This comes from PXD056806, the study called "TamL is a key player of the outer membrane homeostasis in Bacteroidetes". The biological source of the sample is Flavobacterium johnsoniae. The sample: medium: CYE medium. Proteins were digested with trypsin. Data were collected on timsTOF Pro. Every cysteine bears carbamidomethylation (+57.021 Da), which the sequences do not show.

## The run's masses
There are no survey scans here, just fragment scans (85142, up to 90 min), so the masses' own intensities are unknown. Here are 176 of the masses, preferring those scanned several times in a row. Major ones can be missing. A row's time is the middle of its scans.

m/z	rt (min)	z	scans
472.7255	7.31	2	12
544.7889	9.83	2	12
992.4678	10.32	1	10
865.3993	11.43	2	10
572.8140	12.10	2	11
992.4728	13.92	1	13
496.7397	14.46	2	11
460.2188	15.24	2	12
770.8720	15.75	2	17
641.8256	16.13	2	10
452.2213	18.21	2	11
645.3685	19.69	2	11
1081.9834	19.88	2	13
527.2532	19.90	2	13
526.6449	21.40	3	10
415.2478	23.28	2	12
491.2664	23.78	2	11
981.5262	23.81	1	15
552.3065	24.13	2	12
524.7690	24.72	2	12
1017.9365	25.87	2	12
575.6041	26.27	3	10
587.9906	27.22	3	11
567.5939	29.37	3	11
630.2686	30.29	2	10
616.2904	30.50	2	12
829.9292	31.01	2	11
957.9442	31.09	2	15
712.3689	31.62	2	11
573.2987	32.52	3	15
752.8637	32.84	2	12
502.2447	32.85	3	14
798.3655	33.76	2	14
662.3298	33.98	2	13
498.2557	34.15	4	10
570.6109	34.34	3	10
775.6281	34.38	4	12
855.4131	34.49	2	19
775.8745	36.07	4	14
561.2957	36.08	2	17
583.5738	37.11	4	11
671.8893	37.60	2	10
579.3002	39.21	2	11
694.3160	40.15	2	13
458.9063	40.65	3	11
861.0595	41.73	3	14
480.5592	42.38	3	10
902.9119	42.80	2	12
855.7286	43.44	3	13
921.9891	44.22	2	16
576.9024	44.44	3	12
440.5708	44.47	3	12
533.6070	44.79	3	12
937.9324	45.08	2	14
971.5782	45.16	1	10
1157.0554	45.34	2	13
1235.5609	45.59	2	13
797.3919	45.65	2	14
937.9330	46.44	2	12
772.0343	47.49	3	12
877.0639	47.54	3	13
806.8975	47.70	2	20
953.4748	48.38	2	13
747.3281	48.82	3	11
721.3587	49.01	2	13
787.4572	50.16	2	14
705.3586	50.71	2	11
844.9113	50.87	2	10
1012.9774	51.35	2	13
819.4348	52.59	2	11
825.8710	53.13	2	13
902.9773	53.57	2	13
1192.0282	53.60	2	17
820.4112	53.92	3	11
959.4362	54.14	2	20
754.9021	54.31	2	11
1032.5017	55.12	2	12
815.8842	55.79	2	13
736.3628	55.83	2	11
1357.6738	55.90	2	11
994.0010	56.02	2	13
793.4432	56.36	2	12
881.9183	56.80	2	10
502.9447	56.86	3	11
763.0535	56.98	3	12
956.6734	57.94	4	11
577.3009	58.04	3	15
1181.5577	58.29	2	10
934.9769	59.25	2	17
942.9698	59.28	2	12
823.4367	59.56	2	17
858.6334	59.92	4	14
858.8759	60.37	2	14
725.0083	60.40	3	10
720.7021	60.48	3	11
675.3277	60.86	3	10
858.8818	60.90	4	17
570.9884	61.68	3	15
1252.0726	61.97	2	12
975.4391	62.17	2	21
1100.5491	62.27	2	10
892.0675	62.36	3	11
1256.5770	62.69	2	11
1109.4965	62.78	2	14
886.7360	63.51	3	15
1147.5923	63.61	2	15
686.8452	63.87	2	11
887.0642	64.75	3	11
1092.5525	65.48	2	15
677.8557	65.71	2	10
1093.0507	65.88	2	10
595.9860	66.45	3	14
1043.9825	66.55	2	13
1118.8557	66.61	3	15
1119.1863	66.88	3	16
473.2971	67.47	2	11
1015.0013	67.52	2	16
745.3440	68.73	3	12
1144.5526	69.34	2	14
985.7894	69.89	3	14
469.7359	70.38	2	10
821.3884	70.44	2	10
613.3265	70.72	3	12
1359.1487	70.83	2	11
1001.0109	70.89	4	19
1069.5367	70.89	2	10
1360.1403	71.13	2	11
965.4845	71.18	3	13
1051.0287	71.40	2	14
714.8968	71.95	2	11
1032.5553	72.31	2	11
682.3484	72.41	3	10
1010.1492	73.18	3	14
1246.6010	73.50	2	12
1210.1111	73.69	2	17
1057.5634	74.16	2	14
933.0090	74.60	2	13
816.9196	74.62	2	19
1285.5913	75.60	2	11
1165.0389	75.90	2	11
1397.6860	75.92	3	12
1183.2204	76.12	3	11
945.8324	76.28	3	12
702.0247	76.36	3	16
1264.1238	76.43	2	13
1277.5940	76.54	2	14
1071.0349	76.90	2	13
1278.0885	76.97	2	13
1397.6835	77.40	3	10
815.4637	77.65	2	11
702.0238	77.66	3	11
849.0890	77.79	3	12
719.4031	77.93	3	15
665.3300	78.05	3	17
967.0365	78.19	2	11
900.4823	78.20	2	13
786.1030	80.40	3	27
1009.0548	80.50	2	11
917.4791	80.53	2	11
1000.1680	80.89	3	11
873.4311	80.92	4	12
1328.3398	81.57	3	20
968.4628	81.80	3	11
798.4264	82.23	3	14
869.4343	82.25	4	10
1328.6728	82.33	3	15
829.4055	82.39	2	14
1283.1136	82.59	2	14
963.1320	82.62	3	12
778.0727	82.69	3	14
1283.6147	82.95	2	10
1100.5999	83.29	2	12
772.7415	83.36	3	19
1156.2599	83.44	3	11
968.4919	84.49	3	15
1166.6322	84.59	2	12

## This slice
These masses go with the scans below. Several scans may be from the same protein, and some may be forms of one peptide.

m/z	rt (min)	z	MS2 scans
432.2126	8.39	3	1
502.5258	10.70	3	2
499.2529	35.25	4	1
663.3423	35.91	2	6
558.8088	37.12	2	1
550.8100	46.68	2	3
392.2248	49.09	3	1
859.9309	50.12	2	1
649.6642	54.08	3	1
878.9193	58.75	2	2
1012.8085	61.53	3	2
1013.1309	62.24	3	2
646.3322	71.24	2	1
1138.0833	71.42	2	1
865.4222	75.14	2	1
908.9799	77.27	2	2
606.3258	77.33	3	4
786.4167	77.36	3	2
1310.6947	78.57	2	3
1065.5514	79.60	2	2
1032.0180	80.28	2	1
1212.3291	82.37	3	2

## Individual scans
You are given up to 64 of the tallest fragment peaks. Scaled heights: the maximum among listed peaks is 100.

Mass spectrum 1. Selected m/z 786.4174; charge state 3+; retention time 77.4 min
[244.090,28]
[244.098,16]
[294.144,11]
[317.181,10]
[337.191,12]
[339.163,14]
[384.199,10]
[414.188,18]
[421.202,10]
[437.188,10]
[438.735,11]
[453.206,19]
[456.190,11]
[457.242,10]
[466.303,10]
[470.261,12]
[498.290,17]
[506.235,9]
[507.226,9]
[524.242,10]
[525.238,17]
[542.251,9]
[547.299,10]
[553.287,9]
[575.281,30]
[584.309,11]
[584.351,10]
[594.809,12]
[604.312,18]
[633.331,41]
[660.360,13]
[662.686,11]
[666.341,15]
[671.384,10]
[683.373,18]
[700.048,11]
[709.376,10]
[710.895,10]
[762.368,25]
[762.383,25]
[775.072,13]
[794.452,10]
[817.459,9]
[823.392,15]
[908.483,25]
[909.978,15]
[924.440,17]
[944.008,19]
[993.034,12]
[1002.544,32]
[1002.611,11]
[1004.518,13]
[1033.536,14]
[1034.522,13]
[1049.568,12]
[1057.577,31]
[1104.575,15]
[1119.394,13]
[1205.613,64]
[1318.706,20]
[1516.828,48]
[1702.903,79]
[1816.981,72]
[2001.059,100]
Labelled peaks: 633.331 -> y6, 762.368 -> y7, 1033.536 -> y10, 1104.575 -> y11, 1205.613 -> y12, 1318.706 -> y13, 709.376 -> y14^2+, 1516.828 -> y15, 794.452 -> y16^2+, 1702.903 -> y17, 908.483 -> y18^2+, 944.008 -> y19^2+, 2001.059 -> y20, 1057.577 -> y21^2+, 244.090 -> b2, 542.251 -> b5, 339.163 -> b3-H2O, 453.206 -> b4-H2O, 524.242 -> b5-H2O, 525.238 -> b5-NH3, 823.392 -> b8-H2O
Shortlist: {"ENINALDAVVITAGTLESGDKAR": "99%"}
Source protein: TonB-dependent receptor, plug (Fjoh_4916, A5FA54)

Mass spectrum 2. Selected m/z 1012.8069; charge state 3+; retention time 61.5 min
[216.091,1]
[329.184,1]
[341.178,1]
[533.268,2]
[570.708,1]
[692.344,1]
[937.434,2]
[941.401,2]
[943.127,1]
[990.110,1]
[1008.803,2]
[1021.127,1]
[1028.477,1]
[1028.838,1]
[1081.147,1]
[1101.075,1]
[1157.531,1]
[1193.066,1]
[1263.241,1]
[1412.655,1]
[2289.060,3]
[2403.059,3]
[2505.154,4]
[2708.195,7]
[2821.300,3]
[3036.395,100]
Labelled peaks: 2289.060 -> y20, 2403.059 -> y21, 2708.195 -> y24, 2821.300 -> y25, 329.184 -> b3, 533.268 -> b5, 692.344 -> b13^2+, 3036.395 -> precursor
Shortlist: {"SQIGFTNSFSTGRPYNDPNQTQFMNGK": "60%", "another sequence or form": "40%"}
Source protein: TonB-dependent receptor, plug (Fjoh_4916, A5FA54), if the peptide is right

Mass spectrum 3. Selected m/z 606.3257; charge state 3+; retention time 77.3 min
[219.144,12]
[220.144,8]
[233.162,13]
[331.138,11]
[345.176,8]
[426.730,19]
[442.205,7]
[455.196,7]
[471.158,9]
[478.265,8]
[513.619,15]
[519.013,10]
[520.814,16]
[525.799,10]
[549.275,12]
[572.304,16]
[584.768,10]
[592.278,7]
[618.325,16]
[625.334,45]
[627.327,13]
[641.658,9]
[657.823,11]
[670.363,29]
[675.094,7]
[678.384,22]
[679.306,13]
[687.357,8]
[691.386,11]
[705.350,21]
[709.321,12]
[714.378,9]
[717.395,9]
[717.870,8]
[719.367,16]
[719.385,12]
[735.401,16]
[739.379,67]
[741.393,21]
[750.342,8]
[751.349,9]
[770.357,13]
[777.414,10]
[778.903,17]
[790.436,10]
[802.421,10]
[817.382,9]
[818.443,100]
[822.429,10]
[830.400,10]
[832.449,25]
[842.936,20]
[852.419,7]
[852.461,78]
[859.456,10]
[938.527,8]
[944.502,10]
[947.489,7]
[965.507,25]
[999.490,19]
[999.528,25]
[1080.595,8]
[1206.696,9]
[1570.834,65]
Labelled peaks: 478.265 -> y4, 625.334 -> y5, 739.379 -> y6, 852.461 -> y7, 426.730 -> y7^2+, 999.528 -> y8, 735.401 -> y12^2+, 1570.834 -> y13, 859.456 -> y14^2+, 705.350 -> b6, 818.443 -> b7, 965.507 -> b8, 670.363 -> b11^2+, 777.414 -> y13-NH3^2+, 687.357 -> b6-H2O, 947.489 -> b8-H2O, 778.903 -> b13-NH3^2+, 345.176 -> internal-TDK
Shortlist: {"VFTDKNIFLNFSFPK": "99%"}
Source protein: DUF983 domain-containing protein (SAMN05444388_101178, A0A1M6RKD0)

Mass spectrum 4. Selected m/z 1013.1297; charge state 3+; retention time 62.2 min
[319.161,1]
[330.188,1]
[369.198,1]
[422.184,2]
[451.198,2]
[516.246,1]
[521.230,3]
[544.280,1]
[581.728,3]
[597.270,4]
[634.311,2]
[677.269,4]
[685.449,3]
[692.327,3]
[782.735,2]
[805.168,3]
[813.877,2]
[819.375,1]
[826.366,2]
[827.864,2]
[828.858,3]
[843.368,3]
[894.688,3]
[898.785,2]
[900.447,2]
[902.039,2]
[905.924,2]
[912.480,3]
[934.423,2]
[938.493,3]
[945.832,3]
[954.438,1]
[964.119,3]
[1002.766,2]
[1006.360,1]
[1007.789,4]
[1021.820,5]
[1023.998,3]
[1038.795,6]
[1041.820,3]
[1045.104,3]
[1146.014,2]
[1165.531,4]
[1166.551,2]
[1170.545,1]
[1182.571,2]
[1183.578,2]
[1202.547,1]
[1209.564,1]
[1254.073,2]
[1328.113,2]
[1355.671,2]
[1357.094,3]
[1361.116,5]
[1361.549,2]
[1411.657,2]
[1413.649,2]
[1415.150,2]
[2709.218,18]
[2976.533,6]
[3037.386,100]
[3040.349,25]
Labelled peaks: 319.161 -> y3, 597.270 -> y5, 826.366 -> y7, 954.438 -> y8, 1165.531 -> y10, 827.864 -> y14^2+, 905.924 -> y15^2+, 934.423 -> y16^2+, 1202.547 -> y21^2+, 2709.218 -> y24, 1411.657 -> y25^2+, 634.311 -> b6, 1170.545 -> b11, 692.327 -> b13^2+, 516.246 -> b5-NH3, 1209.564 -> b12-H2O, 813.877 -> b15-NH3^2+, 3037.386 -> precursor
Shortlist: {"SQIGFTNSFSTGRPYNDPNQTQFMN[Deamidated]GK": "85%", "another sequence or form": "15%"}
Source protein: TonB-dependent receptor, plug (Fjoh_4916, A5FA54)

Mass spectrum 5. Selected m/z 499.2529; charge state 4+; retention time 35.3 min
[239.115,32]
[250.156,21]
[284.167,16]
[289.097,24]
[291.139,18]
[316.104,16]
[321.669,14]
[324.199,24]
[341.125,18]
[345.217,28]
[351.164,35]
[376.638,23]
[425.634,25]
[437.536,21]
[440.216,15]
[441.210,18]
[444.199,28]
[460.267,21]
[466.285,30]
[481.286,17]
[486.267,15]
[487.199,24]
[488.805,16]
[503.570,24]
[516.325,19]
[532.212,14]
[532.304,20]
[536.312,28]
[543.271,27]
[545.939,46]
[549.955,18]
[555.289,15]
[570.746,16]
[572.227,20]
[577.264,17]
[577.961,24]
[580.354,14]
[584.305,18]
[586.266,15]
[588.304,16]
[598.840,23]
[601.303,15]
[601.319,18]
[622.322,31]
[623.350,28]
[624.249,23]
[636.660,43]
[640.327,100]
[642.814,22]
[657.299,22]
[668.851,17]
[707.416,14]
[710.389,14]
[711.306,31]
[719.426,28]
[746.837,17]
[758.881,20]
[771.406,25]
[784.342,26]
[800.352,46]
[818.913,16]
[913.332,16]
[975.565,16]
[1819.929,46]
Labelled peaks: 284.167 -> y2, 444.199 -> y3, 543.271 -> y4, 640.327 -> y5, 800.352 -> y6, 586.266 -> y9^2+, 642.814 -> y10^2+, 545.939 -> y13^3+, 1819.929 -> y15, 710.389 -> b7, 577.264 -> y9-H2O^2+, 758.881 -> y12-H2O^2+
Shortlist: {"SSALTHILKNECPVCHK": "99%"}
Source protein: DUF983 domain-containing protein (SAMN05444388_101178, A0A1M6RKD0)

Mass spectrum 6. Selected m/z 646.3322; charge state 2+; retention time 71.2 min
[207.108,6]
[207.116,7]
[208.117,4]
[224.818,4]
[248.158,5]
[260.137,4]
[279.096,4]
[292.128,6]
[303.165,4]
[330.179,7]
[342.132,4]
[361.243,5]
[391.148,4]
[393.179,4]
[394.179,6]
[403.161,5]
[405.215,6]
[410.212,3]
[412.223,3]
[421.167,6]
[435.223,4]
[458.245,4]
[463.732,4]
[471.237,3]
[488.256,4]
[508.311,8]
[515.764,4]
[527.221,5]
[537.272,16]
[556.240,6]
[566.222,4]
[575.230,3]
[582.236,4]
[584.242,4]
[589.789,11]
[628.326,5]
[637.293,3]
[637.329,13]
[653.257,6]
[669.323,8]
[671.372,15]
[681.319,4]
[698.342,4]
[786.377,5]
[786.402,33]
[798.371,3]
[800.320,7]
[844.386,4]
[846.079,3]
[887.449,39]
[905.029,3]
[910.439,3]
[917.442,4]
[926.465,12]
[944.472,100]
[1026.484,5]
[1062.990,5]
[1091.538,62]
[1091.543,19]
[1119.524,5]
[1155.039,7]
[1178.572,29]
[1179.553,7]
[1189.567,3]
Labelled peaks: 248.158 -> y2, 361.243 -> y3, 508.311 -> y4, 671.372 -> y5, 786.402 -> y6, 887.449 -> y7, 944.472 -> y8, 1091.543 -> y9, 1178.572 -> y10, 589.789 -> y10^2+, 405.215 -> b4, 435.223 -> y7-H2O^2+, 926.465 -> y8-H2O, 463.732 -> y8-H2O^2+, 537.272 -> y9-H2O^2+, 330.179 -> b3-H2O, 488.256 -> b5-H2O, 1026.484 -> b9-H2O, 637.329 -> precursor-H2O^2+, 279.096 -> internal-DY, 292.128 -> internal-SFG, 393.179 -> internal-SFGT, 421.167 -> internal-FGTD
Shortlist: {"ISFGTDYFITK": "50%", "LSFGTDYFITK": "50%"}
These differ only by I and L, which have the same mass.
Source protein: TonB-dependent receptor, plug (Fjoh_4916, A5FA54)

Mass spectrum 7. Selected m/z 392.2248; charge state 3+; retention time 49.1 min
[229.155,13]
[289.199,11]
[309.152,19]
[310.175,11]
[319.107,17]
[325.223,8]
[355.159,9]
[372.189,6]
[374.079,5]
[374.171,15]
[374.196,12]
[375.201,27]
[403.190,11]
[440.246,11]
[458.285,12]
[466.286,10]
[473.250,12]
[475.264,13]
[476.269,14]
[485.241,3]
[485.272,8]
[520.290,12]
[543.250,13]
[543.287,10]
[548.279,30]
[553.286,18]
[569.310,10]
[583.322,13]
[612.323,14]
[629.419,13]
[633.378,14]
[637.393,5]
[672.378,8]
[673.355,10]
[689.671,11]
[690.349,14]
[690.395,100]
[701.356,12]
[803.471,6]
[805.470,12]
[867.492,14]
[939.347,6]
Labelled peaks: no ion series assigned
Shortlist: unknown

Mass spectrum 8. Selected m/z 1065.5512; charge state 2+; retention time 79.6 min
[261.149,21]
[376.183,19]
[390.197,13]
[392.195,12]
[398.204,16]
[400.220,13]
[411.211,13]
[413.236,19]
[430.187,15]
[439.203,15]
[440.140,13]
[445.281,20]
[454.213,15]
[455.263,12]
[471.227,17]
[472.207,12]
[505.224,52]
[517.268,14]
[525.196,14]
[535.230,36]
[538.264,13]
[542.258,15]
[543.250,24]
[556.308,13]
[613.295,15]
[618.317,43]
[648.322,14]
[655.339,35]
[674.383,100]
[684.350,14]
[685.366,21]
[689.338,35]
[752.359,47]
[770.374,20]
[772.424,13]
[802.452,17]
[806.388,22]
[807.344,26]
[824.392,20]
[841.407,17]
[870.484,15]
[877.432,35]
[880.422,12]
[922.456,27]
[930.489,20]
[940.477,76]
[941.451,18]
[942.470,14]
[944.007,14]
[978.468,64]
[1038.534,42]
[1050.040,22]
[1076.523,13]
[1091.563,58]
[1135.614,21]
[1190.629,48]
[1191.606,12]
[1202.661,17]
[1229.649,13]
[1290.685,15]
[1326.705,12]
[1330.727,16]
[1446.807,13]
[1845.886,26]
Relative to scan 1, the neutral mass is about 227.14 Da lighter. Shared peaks include scan 1's b5. Moved by the same mass: scan 1's y7 to 535.230 (y5 here), y10 to 806.388 (y8 here), y11 to 877.432 (y9 here), y12 to 978.468 (y10 here), y13 to 1091.563 (y11 here).
Labelled peaks: 535.230 -> y5, 648.322 -> y6, 806.388 -> y8, 877.432 -> y9, 978.468 -> y10, 1091.563 -> y11, 1190.629 -> y12, 944.007 -> y19^2+, 471.227 -> b4, 542.258 -> b5, 655.339 -> b6, 770.374 -> b7, 841.407 -> b8, 940.477 -> b9, 752.359 -> b7-H2O, 824.392 -> b8-NH3, 922.456 -> b9-H2O, 1135.614 -> b11-NH3
Shortlist: {"ENINALDAVVITAGTLESGDK": "99%"}
Source protein: TonB-dependent receptor, plug (Fjoh_4916, A5FA54)
Likely interfering peptide: EVFEIALQNEIAVTQAINK/2 at m/z 1065.58, with 445.281 -> y4, 618.317 -> b5, 674.383 -> y6, 930.489 -> b8

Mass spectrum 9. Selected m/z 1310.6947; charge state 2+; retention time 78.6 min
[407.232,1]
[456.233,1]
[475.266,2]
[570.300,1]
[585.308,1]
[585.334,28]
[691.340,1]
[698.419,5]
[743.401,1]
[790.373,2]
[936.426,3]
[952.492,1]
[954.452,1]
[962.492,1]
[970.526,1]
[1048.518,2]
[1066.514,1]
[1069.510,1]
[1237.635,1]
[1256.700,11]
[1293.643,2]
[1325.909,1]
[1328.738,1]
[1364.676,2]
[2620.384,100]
Labelled peaks: 585.334 -> y5, 698.419 -> y6, 1256.700 -> y11, 790.373 -> b8, 1066.514 -> b10, 1293.643 -> b12, 1364.676 -> b13, 936.426 -> b9-NH3, 1048.518 -> b10-H2O, 2620.384 -> precursor
Shortlist: {"SSLSVNMAYINLAPYQAVIPQNVK": "90%"}
Source protein: TonB-dependent receptor, plug (Fjoh_4916, A5FA54)

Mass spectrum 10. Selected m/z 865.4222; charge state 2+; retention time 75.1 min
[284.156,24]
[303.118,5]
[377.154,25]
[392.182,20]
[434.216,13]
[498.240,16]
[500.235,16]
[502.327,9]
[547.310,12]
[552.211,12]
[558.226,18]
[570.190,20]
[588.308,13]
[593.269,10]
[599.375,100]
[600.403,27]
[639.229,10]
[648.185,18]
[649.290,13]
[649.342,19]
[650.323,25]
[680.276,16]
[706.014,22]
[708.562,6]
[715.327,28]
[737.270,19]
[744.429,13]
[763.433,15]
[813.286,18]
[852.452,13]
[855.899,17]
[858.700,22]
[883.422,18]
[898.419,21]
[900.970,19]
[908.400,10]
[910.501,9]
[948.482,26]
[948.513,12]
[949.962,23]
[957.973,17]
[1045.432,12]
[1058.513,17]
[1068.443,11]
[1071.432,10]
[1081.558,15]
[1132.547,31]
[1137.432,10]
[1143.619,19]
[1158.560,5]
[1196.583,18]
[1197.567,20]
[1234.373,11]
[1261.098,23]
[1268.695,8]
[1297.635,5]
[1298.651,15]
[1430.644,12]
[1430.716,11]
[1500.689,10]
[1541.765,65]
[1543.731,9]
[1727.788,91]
Labelled peaks: 502.327 -> y4, 599.375 -> y5, 1081.558 -> y9, 1196.583 -> y10, 1297.635 -> y11, 1541.765 -> y13, 649.290 -> b6, 744.429 -> y6-H2O, 284.156 -> b3-H2O
Shortlist: {"STIMTDGDFYPELLK": "90%"}
Source protein: Starch-binding associating with outer membrane (SAMN05444388_11720, A0A1M7A5K8)

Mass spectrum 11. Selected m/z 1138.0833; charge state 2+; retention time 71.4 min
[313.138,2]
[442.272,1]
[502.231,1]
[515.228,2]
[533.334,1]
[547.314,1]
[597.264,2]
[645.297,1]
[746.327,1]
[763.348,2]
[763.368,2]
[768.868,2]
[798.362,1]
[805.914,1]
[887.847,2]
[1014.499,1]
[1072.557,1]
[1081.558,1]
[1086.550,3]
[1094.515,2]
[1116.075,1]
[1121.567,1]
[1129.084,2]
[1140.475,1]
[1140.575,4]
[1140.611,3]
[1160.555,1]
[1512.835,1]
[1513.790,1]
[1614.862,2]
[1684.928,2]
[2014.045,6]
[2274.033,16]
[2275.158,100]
Labelled peaks: 533.334 -> y5, 1512.835 -> y14, 1684.928 -> y16, 2014.045 -> y19, 763.348 -> b7, 1094.515 -> b10, 1014.499 -> b19^2+, 1072.557 -> y20-NH3^2+, 746.327 -> b7-NH3, 1129.084 -> precursor-H2O^2+
Shortlist: {"NFPTMATPSFVANHNLSVVTK": "90%"}
Source protein: TonB-dependent receptor, plug (Fjoh_4916, A5FA54)

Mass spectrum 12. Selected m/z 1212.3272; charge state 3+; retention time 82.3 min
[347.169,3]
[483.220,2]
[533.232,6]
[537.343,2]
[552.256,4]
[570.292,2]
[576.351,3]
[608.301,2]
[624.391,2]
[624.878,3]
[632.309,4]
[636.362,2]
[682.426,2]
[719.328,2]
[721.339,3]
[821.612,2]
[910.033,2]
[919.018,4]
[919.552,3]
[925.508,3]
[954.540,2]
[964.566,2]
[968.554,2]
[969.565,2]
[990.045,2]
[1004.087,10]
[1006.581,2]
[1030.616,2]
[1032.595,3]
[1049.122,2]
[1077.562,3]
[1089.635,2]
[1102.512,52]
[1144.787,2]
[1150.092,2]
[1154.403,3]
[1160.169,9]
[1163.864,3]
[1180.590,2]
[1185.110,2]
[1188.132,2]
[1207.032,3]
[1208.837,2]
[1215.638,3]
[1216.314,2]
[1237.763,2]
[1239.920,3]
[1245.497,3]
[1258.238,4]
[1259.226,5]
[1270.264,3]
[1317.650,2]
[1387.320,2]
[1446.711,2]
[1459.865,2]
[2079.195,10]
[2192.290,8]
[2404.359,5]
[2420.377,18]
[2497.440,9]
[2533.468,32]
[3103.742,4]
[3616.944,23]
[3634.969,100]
Labelled peaks: 347.169 -> y3, 533.232 -> y5, 632.309 -> y6, 719.328 -> y7, 1102.512 -> y11, 608.301 -> y12^2+, 1077.562 -> y22^2+, 1185.110 -> y25^2+, 919.018 -> b19^2+, 968.554 -> b20^2+, 1004.087 -> b21^2+, 1160.169 -> b24^2+, 2420.377 -> b25, 2533.468 -> b26, 624.878 -> b12-H2O^2+, 910.033 -> b19-H2O^2+, 1258.238 -> b26-H2O^2+, 3634.969 -> precursor, 570.292 -> internal-PGTQSV
Shortlist: {"VSVLKPLDIVTTAGSAGNIVAALQTLPGTQSVGEDGR": "90%"}
Source protein: TonB-dependent receptor, plug (Fjoh_4916, A5FA54)

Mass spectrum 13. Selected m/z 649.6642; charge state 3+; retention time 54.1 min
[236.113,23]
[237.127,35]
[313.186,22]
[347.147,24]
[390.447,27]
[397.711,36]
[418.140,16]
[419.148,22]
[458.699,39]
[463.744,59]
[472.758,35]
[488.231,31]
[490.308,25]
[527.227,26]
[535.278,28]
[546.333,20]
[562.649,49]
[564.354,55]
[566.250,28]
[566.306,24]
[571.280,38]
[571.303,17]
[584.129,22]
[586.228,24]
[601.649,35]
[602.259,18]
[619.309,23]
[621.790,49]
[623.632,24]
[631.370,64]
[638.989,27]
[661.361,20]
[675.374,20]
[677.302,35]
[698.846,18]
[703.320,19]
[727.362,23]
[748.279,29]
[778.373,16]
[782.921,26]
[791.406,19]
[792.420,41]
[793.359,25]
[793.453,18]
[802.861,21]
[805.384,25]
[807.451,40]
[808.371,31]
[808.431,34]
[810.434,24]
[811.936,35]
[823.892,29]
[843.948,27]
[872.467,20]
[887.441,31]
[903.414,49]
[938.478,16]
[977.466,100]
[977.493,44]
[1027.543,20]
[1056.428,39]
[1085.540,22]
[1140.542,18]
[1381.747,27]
Labelled peaks: 631.370 -> y6, 791.406 -> y7, 977.466 -> y9, 1140.542 -> y10, 564.354 -> b5, 807.451 -> b7, 903.414 -> y8-NH3, 546.333 -> b5-H2O, 661.361 -> b6-NH3, 418.140 -> internal-GECA
Shortlist: {"VHLTLNEYGECAALTQK": "90%"}
Source protein: Starch-binding associating with outer membrane (SAMN05444388_11720, A0A1M7A5K8)

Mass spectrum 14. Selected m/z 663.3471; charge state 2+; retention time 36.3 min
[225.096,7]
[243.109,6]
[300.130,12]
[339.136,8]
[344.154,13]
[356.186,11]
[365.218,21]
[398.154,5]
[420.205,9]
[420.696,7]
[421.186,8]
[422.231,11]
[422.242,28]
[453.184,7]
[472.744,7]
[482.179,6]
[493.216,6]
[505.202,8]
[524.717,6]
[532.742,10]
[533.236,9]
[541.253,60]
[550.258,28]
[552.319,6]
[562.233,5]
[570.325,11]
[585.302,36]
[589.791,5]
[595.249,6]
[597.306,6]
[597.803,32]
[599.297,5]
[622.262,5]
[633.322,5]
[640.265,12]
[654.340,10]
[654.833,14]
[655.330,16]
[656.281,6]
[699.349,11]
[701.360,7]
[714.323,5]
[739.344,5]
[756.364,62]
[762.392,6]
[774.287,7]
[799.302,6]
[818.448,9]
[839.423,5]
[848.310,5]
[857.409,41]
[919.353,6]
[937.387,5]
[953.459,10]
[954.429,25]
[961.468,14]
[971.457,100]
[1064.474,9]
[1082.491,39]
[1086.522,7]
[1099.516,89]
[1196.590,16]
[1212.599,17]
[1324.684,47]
Labelled peaks: 365.218 -> y3, 422.242 -> y4, 585.302 -> y5, 699.349 -> y6, 756.364 -> y7, 857.409 -> y8, 971.457 -> y9, 1099.516 -> y10, 550.258 -> y10^2+, 1212.599 -> y11, 570.325 -> b5, 961.468 -> b9, 739.344 -> y7-NH3, 420.205 -> y8-H2O^2+, 420.696 -> y8-NH3^2+, 953.459 -> y9-H2O, 954.429 -> y9-NH3, 1082.491 -> y10-NH3, 541.253 -> y10-H2O^2+, 597.803 -> y11-H2O^2+, 552.319 -> b5-H2O, 654.340 -> precursor-H2O^2+, 654.833 -> precursor-NH3^2+, 243.109 -> internal-QN, 344.154 -> internal-QNT, 655.330 -> precursor-NH3^2+ isotope
Shortlist: {"IIQNTGNYGFAK": "99%"}
Source protein: Candidate beta-D/alpha-L-glycosyltransferase Glycosyltransferase family 2 (Fjoh_2920, A5FFS1)

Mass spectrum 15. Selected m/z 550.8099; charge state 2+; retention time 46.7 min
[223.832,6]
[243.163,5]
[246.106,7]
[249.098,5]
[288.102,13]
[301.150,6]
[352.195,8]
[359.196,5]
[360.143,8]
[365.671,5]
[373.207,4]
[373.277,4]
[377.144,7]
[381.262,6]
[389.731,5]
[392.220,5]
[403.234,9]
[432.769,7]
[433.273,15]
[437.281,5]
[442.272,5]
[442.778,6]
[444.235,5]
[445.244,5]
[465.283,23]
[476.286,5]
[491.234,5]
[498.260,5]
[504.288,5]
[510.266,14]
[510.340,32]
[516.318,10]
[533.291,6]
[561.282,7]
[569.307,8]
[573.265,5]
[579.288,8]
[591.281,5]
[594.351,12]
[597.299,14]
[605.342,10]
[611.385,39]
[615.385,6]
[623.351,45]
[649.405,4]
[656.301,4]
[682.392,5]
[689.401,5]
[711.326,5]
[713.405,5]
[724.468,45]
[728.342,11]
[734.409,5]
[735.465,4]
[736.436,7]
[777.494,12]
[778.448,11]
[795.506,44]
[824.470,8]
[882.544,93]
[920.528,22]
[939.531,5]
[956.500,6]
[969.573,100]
Labelled peaks: 373.277 -> y3, 510.340 -> y4, 611.385 -> y5, 724.468 -> y6, 795.506 -> y7, 882.544 -> y8, 969.573 -> y9, 377.144 -> b4, 591.281 -> b6, 728.342 -> b7, 594.351 -> y5-NH3, 777.494 -> y7-H2O, 432.769 -> y8-H2O^2+, 476.286 -> y9-H2O^2+, 288.102 -> b3-H2O, 573.265 -> b6-H2O, 246.106 -> internal-SSA, 352.195 -> internal-LTH, 373.207 -> internal-SALT, 465.283 -> internal-LTHI
Shortlist: {"MSSALTHILK": "99%"}
Source protein: DUF983 domain-containing protein (SAMN05444388_101178, A0A1M6RKD0)

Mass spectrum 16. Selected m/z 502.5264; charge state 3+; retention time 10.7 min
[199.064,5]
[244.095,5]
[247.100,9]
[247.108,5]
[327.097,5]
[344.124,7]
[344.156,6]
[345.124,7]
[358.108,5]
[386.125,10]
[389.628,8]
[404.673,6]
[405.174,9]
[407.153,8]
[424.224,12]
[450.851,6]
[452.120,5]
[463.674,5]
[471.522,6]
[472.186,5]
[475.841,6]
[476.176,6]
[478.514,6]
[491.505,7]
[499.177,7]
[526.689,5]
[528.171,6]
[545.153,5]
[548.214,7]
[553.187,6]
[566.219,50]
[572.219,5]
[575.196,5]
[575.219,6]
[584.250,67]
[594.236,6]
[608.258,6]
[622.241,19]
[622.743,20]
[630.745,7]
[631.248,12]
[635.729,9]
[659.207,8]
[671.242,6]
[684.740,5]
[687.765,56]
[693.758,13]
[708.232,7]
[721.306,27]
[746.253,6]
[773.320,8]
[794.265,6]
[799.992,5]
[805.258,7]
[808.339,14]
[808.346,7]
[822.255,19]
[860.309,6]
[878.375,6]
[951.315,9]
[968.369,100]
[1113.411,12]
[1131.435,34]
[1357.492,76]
Labelled peaks: 424.224 -> y3, 584.250 -> y4, 721.306 -> y5, 808.339 -> y6, 404.673 -> y6^2+, 968.369 -> y7, 1131.435 -> y8, 566.219 -> y8^2+, 630.745 -> y9^2+, 687.765 -> y10^2+, 476.176 -> y7-NH3^2+, 1113.411 -> y8-H2O, 1357.492 -> y10-NH3, 358.108 -> b3-NH3, 407.153 -> internal-NEY
Shortlist: {"MNEYCSHCNYK": "99%"}
Source protein: DUF983 domain-containing protein (SAMN05444388_101178, A0A1M6RKD0)

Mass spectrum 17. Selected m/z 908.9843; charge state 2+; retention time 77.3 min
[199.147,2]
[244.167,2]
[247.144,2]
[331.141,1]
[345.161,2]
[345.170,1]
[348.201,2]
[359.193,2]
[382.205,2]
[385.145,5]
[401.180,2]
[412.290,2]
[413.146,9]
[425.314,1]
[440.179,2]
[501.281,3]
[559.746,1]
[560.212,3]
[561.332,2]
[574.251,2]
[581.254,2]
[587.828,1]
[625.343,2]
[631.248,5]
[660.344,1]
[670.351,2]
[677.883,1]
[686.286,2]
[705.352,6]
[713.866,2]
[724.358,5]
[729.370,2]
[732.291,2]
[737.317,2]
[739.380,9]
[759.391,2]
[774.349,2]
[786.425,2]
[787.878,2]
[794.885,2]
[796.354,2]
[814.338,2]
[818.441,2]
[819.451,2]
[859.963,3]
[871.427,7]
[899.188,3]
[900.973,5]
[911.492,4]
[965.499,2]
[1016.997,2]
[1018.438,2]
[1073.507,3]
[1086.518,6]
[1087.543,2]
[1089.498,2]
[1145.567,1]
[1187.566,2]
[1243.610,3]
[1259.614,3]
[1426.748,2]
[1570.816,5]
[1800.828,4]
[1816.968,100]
Same neutral mass as scan 3, at another charge and at about the same time. Shared peaks include that scan's b6, b7, b8, b11^2+, y5, y6 and y13.
Labelled peaks: 244.167 -> y2, 625.343 -> y5, 739.380 -> y6, 677.883 -> y11^2+, 1570.816 -> y13, 247.144 -> b2, 705.352 -> b6, 818.441 -> b7, 965.499 -> b8, 670.351 -> b11^2+, 1426.748 -> b12, 713.866 -> b12^2+, 587.828 -> b10-H2O^2+, 1816.968 -> precursor
Shortlist: {"VFTDKNIFLNFSFPK": "90%"}
Source protein: DUF983 domain-containing protein (SAMN05444388_101178, A0A1M6RKD0)

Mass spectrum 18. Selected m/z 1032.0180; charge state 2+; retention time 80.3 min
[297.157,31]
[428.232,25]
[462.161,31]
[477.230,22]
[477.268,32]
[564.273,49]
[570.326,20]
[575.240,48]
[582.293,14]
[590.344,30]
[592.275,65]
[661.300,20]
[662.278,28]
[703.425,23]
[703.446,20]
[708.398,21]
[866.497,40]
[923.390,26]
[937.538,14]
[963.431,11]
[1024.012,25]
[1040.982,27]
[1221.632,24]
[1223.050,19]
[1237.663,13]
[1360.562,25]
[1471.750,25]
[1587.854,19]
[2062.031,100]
Labelled peaks: 477.268 -> y4, 590.344 -> y5, 703.425 -> y6, 866.497 -> y7, 937.538 -> y8, 1237.663 -> y10, 1471.750 -> y12, 592.275 -> b5, 462.161 -> b4-NH3, 575.240 -> b5-NH3, 661.300 -> b6-H2O, 662.278 -> b6-NH3, 923.390 -> b8-NH3
Shortlist: {"SYNNLSFNWAYLLTTQK": "90%"}
Source protein: TonB-dependent receptor, plug (Fjoh_4916, A5FA54)

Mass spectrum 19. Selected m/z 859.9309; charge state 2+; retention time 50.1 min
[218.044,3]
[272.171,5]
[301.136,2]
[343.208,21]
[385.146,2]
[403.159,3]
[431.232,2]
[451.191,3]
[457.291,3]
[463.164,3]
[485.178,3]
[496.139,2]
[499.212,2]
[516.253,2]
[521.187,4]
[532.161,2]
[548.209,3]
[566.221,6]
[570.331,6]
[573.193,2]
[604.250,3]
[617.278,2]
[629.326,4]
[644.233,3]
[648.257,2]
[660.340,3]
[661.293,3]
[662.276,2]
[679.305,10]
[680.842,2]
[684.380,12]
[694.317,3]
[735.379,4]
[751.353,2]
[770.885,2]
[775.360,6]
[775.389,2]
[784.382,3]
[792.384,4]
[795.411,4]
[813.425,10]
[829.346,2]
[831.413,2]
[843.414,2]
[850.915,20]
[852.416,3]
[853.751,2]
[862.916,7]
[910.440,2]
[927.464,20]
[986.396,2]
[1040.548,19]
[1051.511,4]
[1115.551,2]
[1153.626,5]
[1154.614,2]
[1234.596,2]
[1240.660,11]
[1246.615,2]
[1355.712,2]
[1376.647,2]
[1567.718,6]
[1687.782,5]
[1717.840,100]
Labelled peaks: 272.171 -> y2, 343.208 -> y3, 570.331 -> y5, 684.380 -> y6, 813.425 -> y7, 927.464 -> y8, 1040.548 -> y9, 1153.626 -> y10, 1240.660 -> y11, 566.221 -> b5, 679.305 -> b6, 792.384 -> b7, 1376.647 -> b12, 795.411 -> y7-H2O, 910.440 -> y8-NH3, 548.209 -> b5-H2O, 661.293 -> b6-H2O, 662.276 -> b6-NH3, 775.360 -> b7-NH3, 850.915 -> precursor-H2O^2+, 403.159 -> internal-SNNS
Shortlist: {"YSNNSLLNENNIAPR": "99%"}
Source protein: TonB-dependent receptor, plug (Fjoh_4916, A5FA54)

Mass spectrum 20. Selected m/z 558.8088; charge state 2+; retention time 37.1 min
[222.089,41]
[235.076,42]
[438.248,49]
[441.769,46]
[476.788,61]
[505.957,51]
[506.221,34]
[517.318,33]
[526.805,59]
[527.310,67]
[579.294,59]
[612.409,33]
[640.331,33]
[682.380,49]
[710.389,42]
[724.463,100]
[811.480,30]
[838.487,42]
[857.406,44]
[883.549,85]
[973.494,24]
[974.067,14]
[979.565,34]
Labelled peaks: 724.463 -> y6, 441.769 -> y8^2+, 235.076 -> b2, 506.221 -> b5, 857.406 -> b8, 526.805 -> precursor-CH4SO^2+, 527.310 -> precursor-CH4SO^2+ isotope
Shortlist: {"M[Oxidation]SSALTHILK": "90%"}
Source protein: DUF983 domain-containing protein (SAMN05444388_101178, A0A1M6RKD0)

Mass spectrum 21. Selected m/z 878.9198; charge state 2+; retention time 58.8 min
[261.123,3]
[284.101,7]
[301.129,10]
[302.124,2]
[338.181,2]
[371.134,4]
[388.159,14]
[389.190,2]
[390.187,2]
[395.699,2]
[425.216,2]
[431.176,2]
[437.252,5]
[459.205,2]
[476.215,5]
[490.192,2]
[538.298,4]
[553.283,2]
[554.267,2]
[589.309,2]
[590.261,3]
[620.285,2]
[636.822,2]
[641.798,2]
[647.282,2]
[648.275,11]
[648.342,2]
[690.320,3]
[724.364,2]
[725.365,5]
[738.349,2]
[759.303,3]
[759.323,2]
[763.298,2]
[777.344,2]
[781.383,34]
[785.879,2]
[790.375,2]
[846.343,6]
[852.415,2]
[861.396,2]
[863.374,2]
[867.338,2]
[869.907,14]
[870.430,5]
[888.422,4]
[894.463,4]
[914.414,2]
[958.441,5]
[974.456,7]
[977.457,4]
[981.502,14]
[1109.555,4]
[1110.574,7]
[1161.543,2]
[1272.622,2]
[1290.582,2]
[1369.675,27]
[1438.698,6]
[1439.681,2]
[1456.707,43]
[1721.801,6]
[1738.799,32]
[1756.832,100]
Labelled peaks: 338.181 -> y2, 437.252 -> y3, 538.298 -> y4, 724.364 -> y6, 781.383 -> y7, 894.463 -> y8, 981.502 -> y9, 1109.555 -> y10, 1272.622 -> y11, 636.822 -> y11^2+, 1369.675 -> y12, 1456.707 -> y13, 785.879 -> y14^2+, 301.129 -> b2, 388.159 -> b3, 648.275 -> b5, 863.374 -> b7, 1438.698 -> y13-H2O, 1439.681 -> y13-NH3, 284.101 -> b2-NH3, 371.134 -> b3-NH3, 759.303 -> b6-NH3, 846.343 -> b7-NH3, 958.441 -> b8-H2O, 620.285 -> a5, 869.907 -> precursor-H2O^2+, 1756.832 -> precursor, 261.123 -> internal-PY, 476.215 -> internal-SPYQ
Shortlist: {"WNSPYQSLGGETVYR": "99%"}
Source protein: TonB-dependent receptor, plug (Fjoh_4916, A5FA54)

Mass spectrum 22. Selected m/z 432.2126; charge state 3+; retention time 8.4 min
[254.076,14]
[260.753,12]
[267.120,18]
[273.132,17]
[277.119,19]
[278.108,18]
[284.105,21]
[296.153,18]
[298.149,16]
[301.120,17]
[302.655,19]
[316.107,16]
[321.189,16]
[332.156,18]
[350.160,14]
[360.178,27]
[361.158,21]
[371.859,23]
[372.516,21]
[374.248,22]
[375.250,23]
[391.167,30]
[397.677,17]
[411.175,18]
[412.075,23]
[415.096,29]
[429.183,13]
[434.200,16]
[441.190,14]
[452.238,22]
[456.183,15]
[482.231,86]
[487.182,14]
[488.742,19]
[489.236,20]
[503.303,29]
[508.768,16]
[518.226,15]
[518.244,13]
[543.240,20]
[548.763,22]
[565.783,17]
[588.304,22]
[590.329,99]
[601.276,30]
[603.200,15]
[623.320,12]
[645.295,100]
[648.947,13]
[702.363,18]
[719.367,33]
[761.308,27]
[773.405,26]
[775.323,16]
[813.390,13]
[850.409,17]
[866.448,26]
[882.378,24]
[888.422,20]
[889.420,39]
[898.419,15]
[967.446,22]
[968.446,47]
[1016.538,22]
Labelled peaks: 374.248 -> y3, 503.303 -> y4, 590.329 -> y5, 719.367 -> y6, 866.448 -> y7, 429.183 -> b3, 488.742 -> y8-H2O^2+, 489.236 -> y8-NH3^2+, 411.175 -> b3-H2O, 273.132 -> a2
Shortlist: {"YHQFESEKAR": "80%", "YNKDKYSGYR picked at isotope +1": "10%", "another sequence or form": "10%"}
The evidence is split between these peptides.
Source protein: TonB-dependent receptor, plug (Fjoh_4916, A5FA54), if the peptide is right

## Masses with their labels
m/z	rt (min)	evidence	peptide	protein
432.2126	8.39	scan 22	YHQFESEKAR (uncertain)	TonB-dependent receptor, plug (A5FA54), if the peptide is right
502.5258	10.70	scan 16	MNEYCSHCNYK	DUF983 domain-containing protein (A0A1M6RKD0)
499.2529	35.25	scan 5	SSALTHILKNECPVCHK	DUF983 domain-containing protein (A0A1M6RKD0)
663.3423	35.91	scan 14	IIQNTGNYGFAK	Candidate beta-D/alpha-L-glycosyltransferase Glycosyltransferase family 2 (A5FFS1)
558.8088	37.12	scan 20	M[Oxidation]SSALTHILK	DUF983 domain-containing protein (A0A1M6RKD0)
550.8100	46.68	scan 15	MSSALTHILK	DUF983 domain-containing protein (A0A1M6RKD0)
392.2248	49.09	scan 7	unlabelled	-
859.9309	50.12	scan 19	YSNNSLLNENNIAPR	TonB-dependent receptor, plug (A5FA54)
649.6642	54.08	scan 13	VHLTLNEYGECAALTQK	Starch-binding associating with outer membrane (A0A1M7A5K8)
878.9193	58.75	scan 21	WNSPYQSLGGETVYR	TonB-dependent receptor, plug (A5FA54)
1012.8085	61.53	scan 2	SQIGFTNSFSTGRPYNDPNQTQFMNGK (uncertain)	TonB-dependent receptor, plug (A5FA54), if the peptide is right
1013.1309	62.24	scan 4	SQIGFTNSFSTGRPYNDPNQTQFMN[Deamidated]GK	TonB-dependent receptor, plug (A5FA54)
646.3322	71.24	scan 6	ISFGTDYFITK (I or L uncertain)	TonB-dependent receptor, plug (A5FA54)
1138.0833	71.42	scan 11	NFPTMATPSFVANHNLSVVTK	TonB-dependent receptor, plug (A5FA54)
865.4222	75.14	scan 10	STIMTDGDFYPELLK	Starch-binding associating with outer membrane (A0A1M7A5K8)
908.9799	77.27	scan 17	VFTDKNIFLNFSFPK	DUF983 domain-containing protein (A0A1M6RKD0)
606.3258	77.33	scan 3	VFTDKNIFLNFSFPK	DUF983 domain-containing protein (A0A1M6RKD0)
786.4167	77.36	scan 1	ENINALDAVVITAGTLESGDKAR	TonB-dependent receptor, plug (A5FA54)
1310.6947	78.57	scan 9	SSLSVNMAYINLAPYQAVIPQNVK	TonB-dependent receptor, plug (A5FA54)
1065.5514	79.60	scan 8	ENINALDAVVITAGTLESGDK	TonB-dependent receptor, plug (A5FA54)
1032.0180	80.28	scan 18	SYNNLSFNWAYLLTTQK	TonB-dependent receptor, plug (A5FA54)
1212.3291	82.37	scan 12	VSVLKPLDIVTTAGSAGNIVAALQTLPGTQSVGEDGR	TonB-dependent receptor, plug (A5FA54)

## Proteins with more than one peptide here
- Scans 1, 4, 6, 8, 9, 11, 12, 18, 19 and 21: 10 peptides of TonB-dependent receptor, plug (Fjoh_4916, A5FA54). These scans cover residues 96-155, 252-290, 390-400, 444-458, 583-603, 611-637 and 640-656 of its 719 residues. Scans 2 and 22 may belong here too.
- Scans 3, 5, 15, 16, 17 and 20: 4 peptides of DUF983 domain-containing protein (SAMN05444388_101178, A0A1M6RKD0). These scans cover residues 1-18 and 21-46 of its 120 residues.
- Scans 10 and 13: 2 peptides of Starch-binding associating with outer membrane (SAMN05444388_11720, A0A1M7A5K8). These scans cover residues 215-231 and 317-331 of its 507 residues.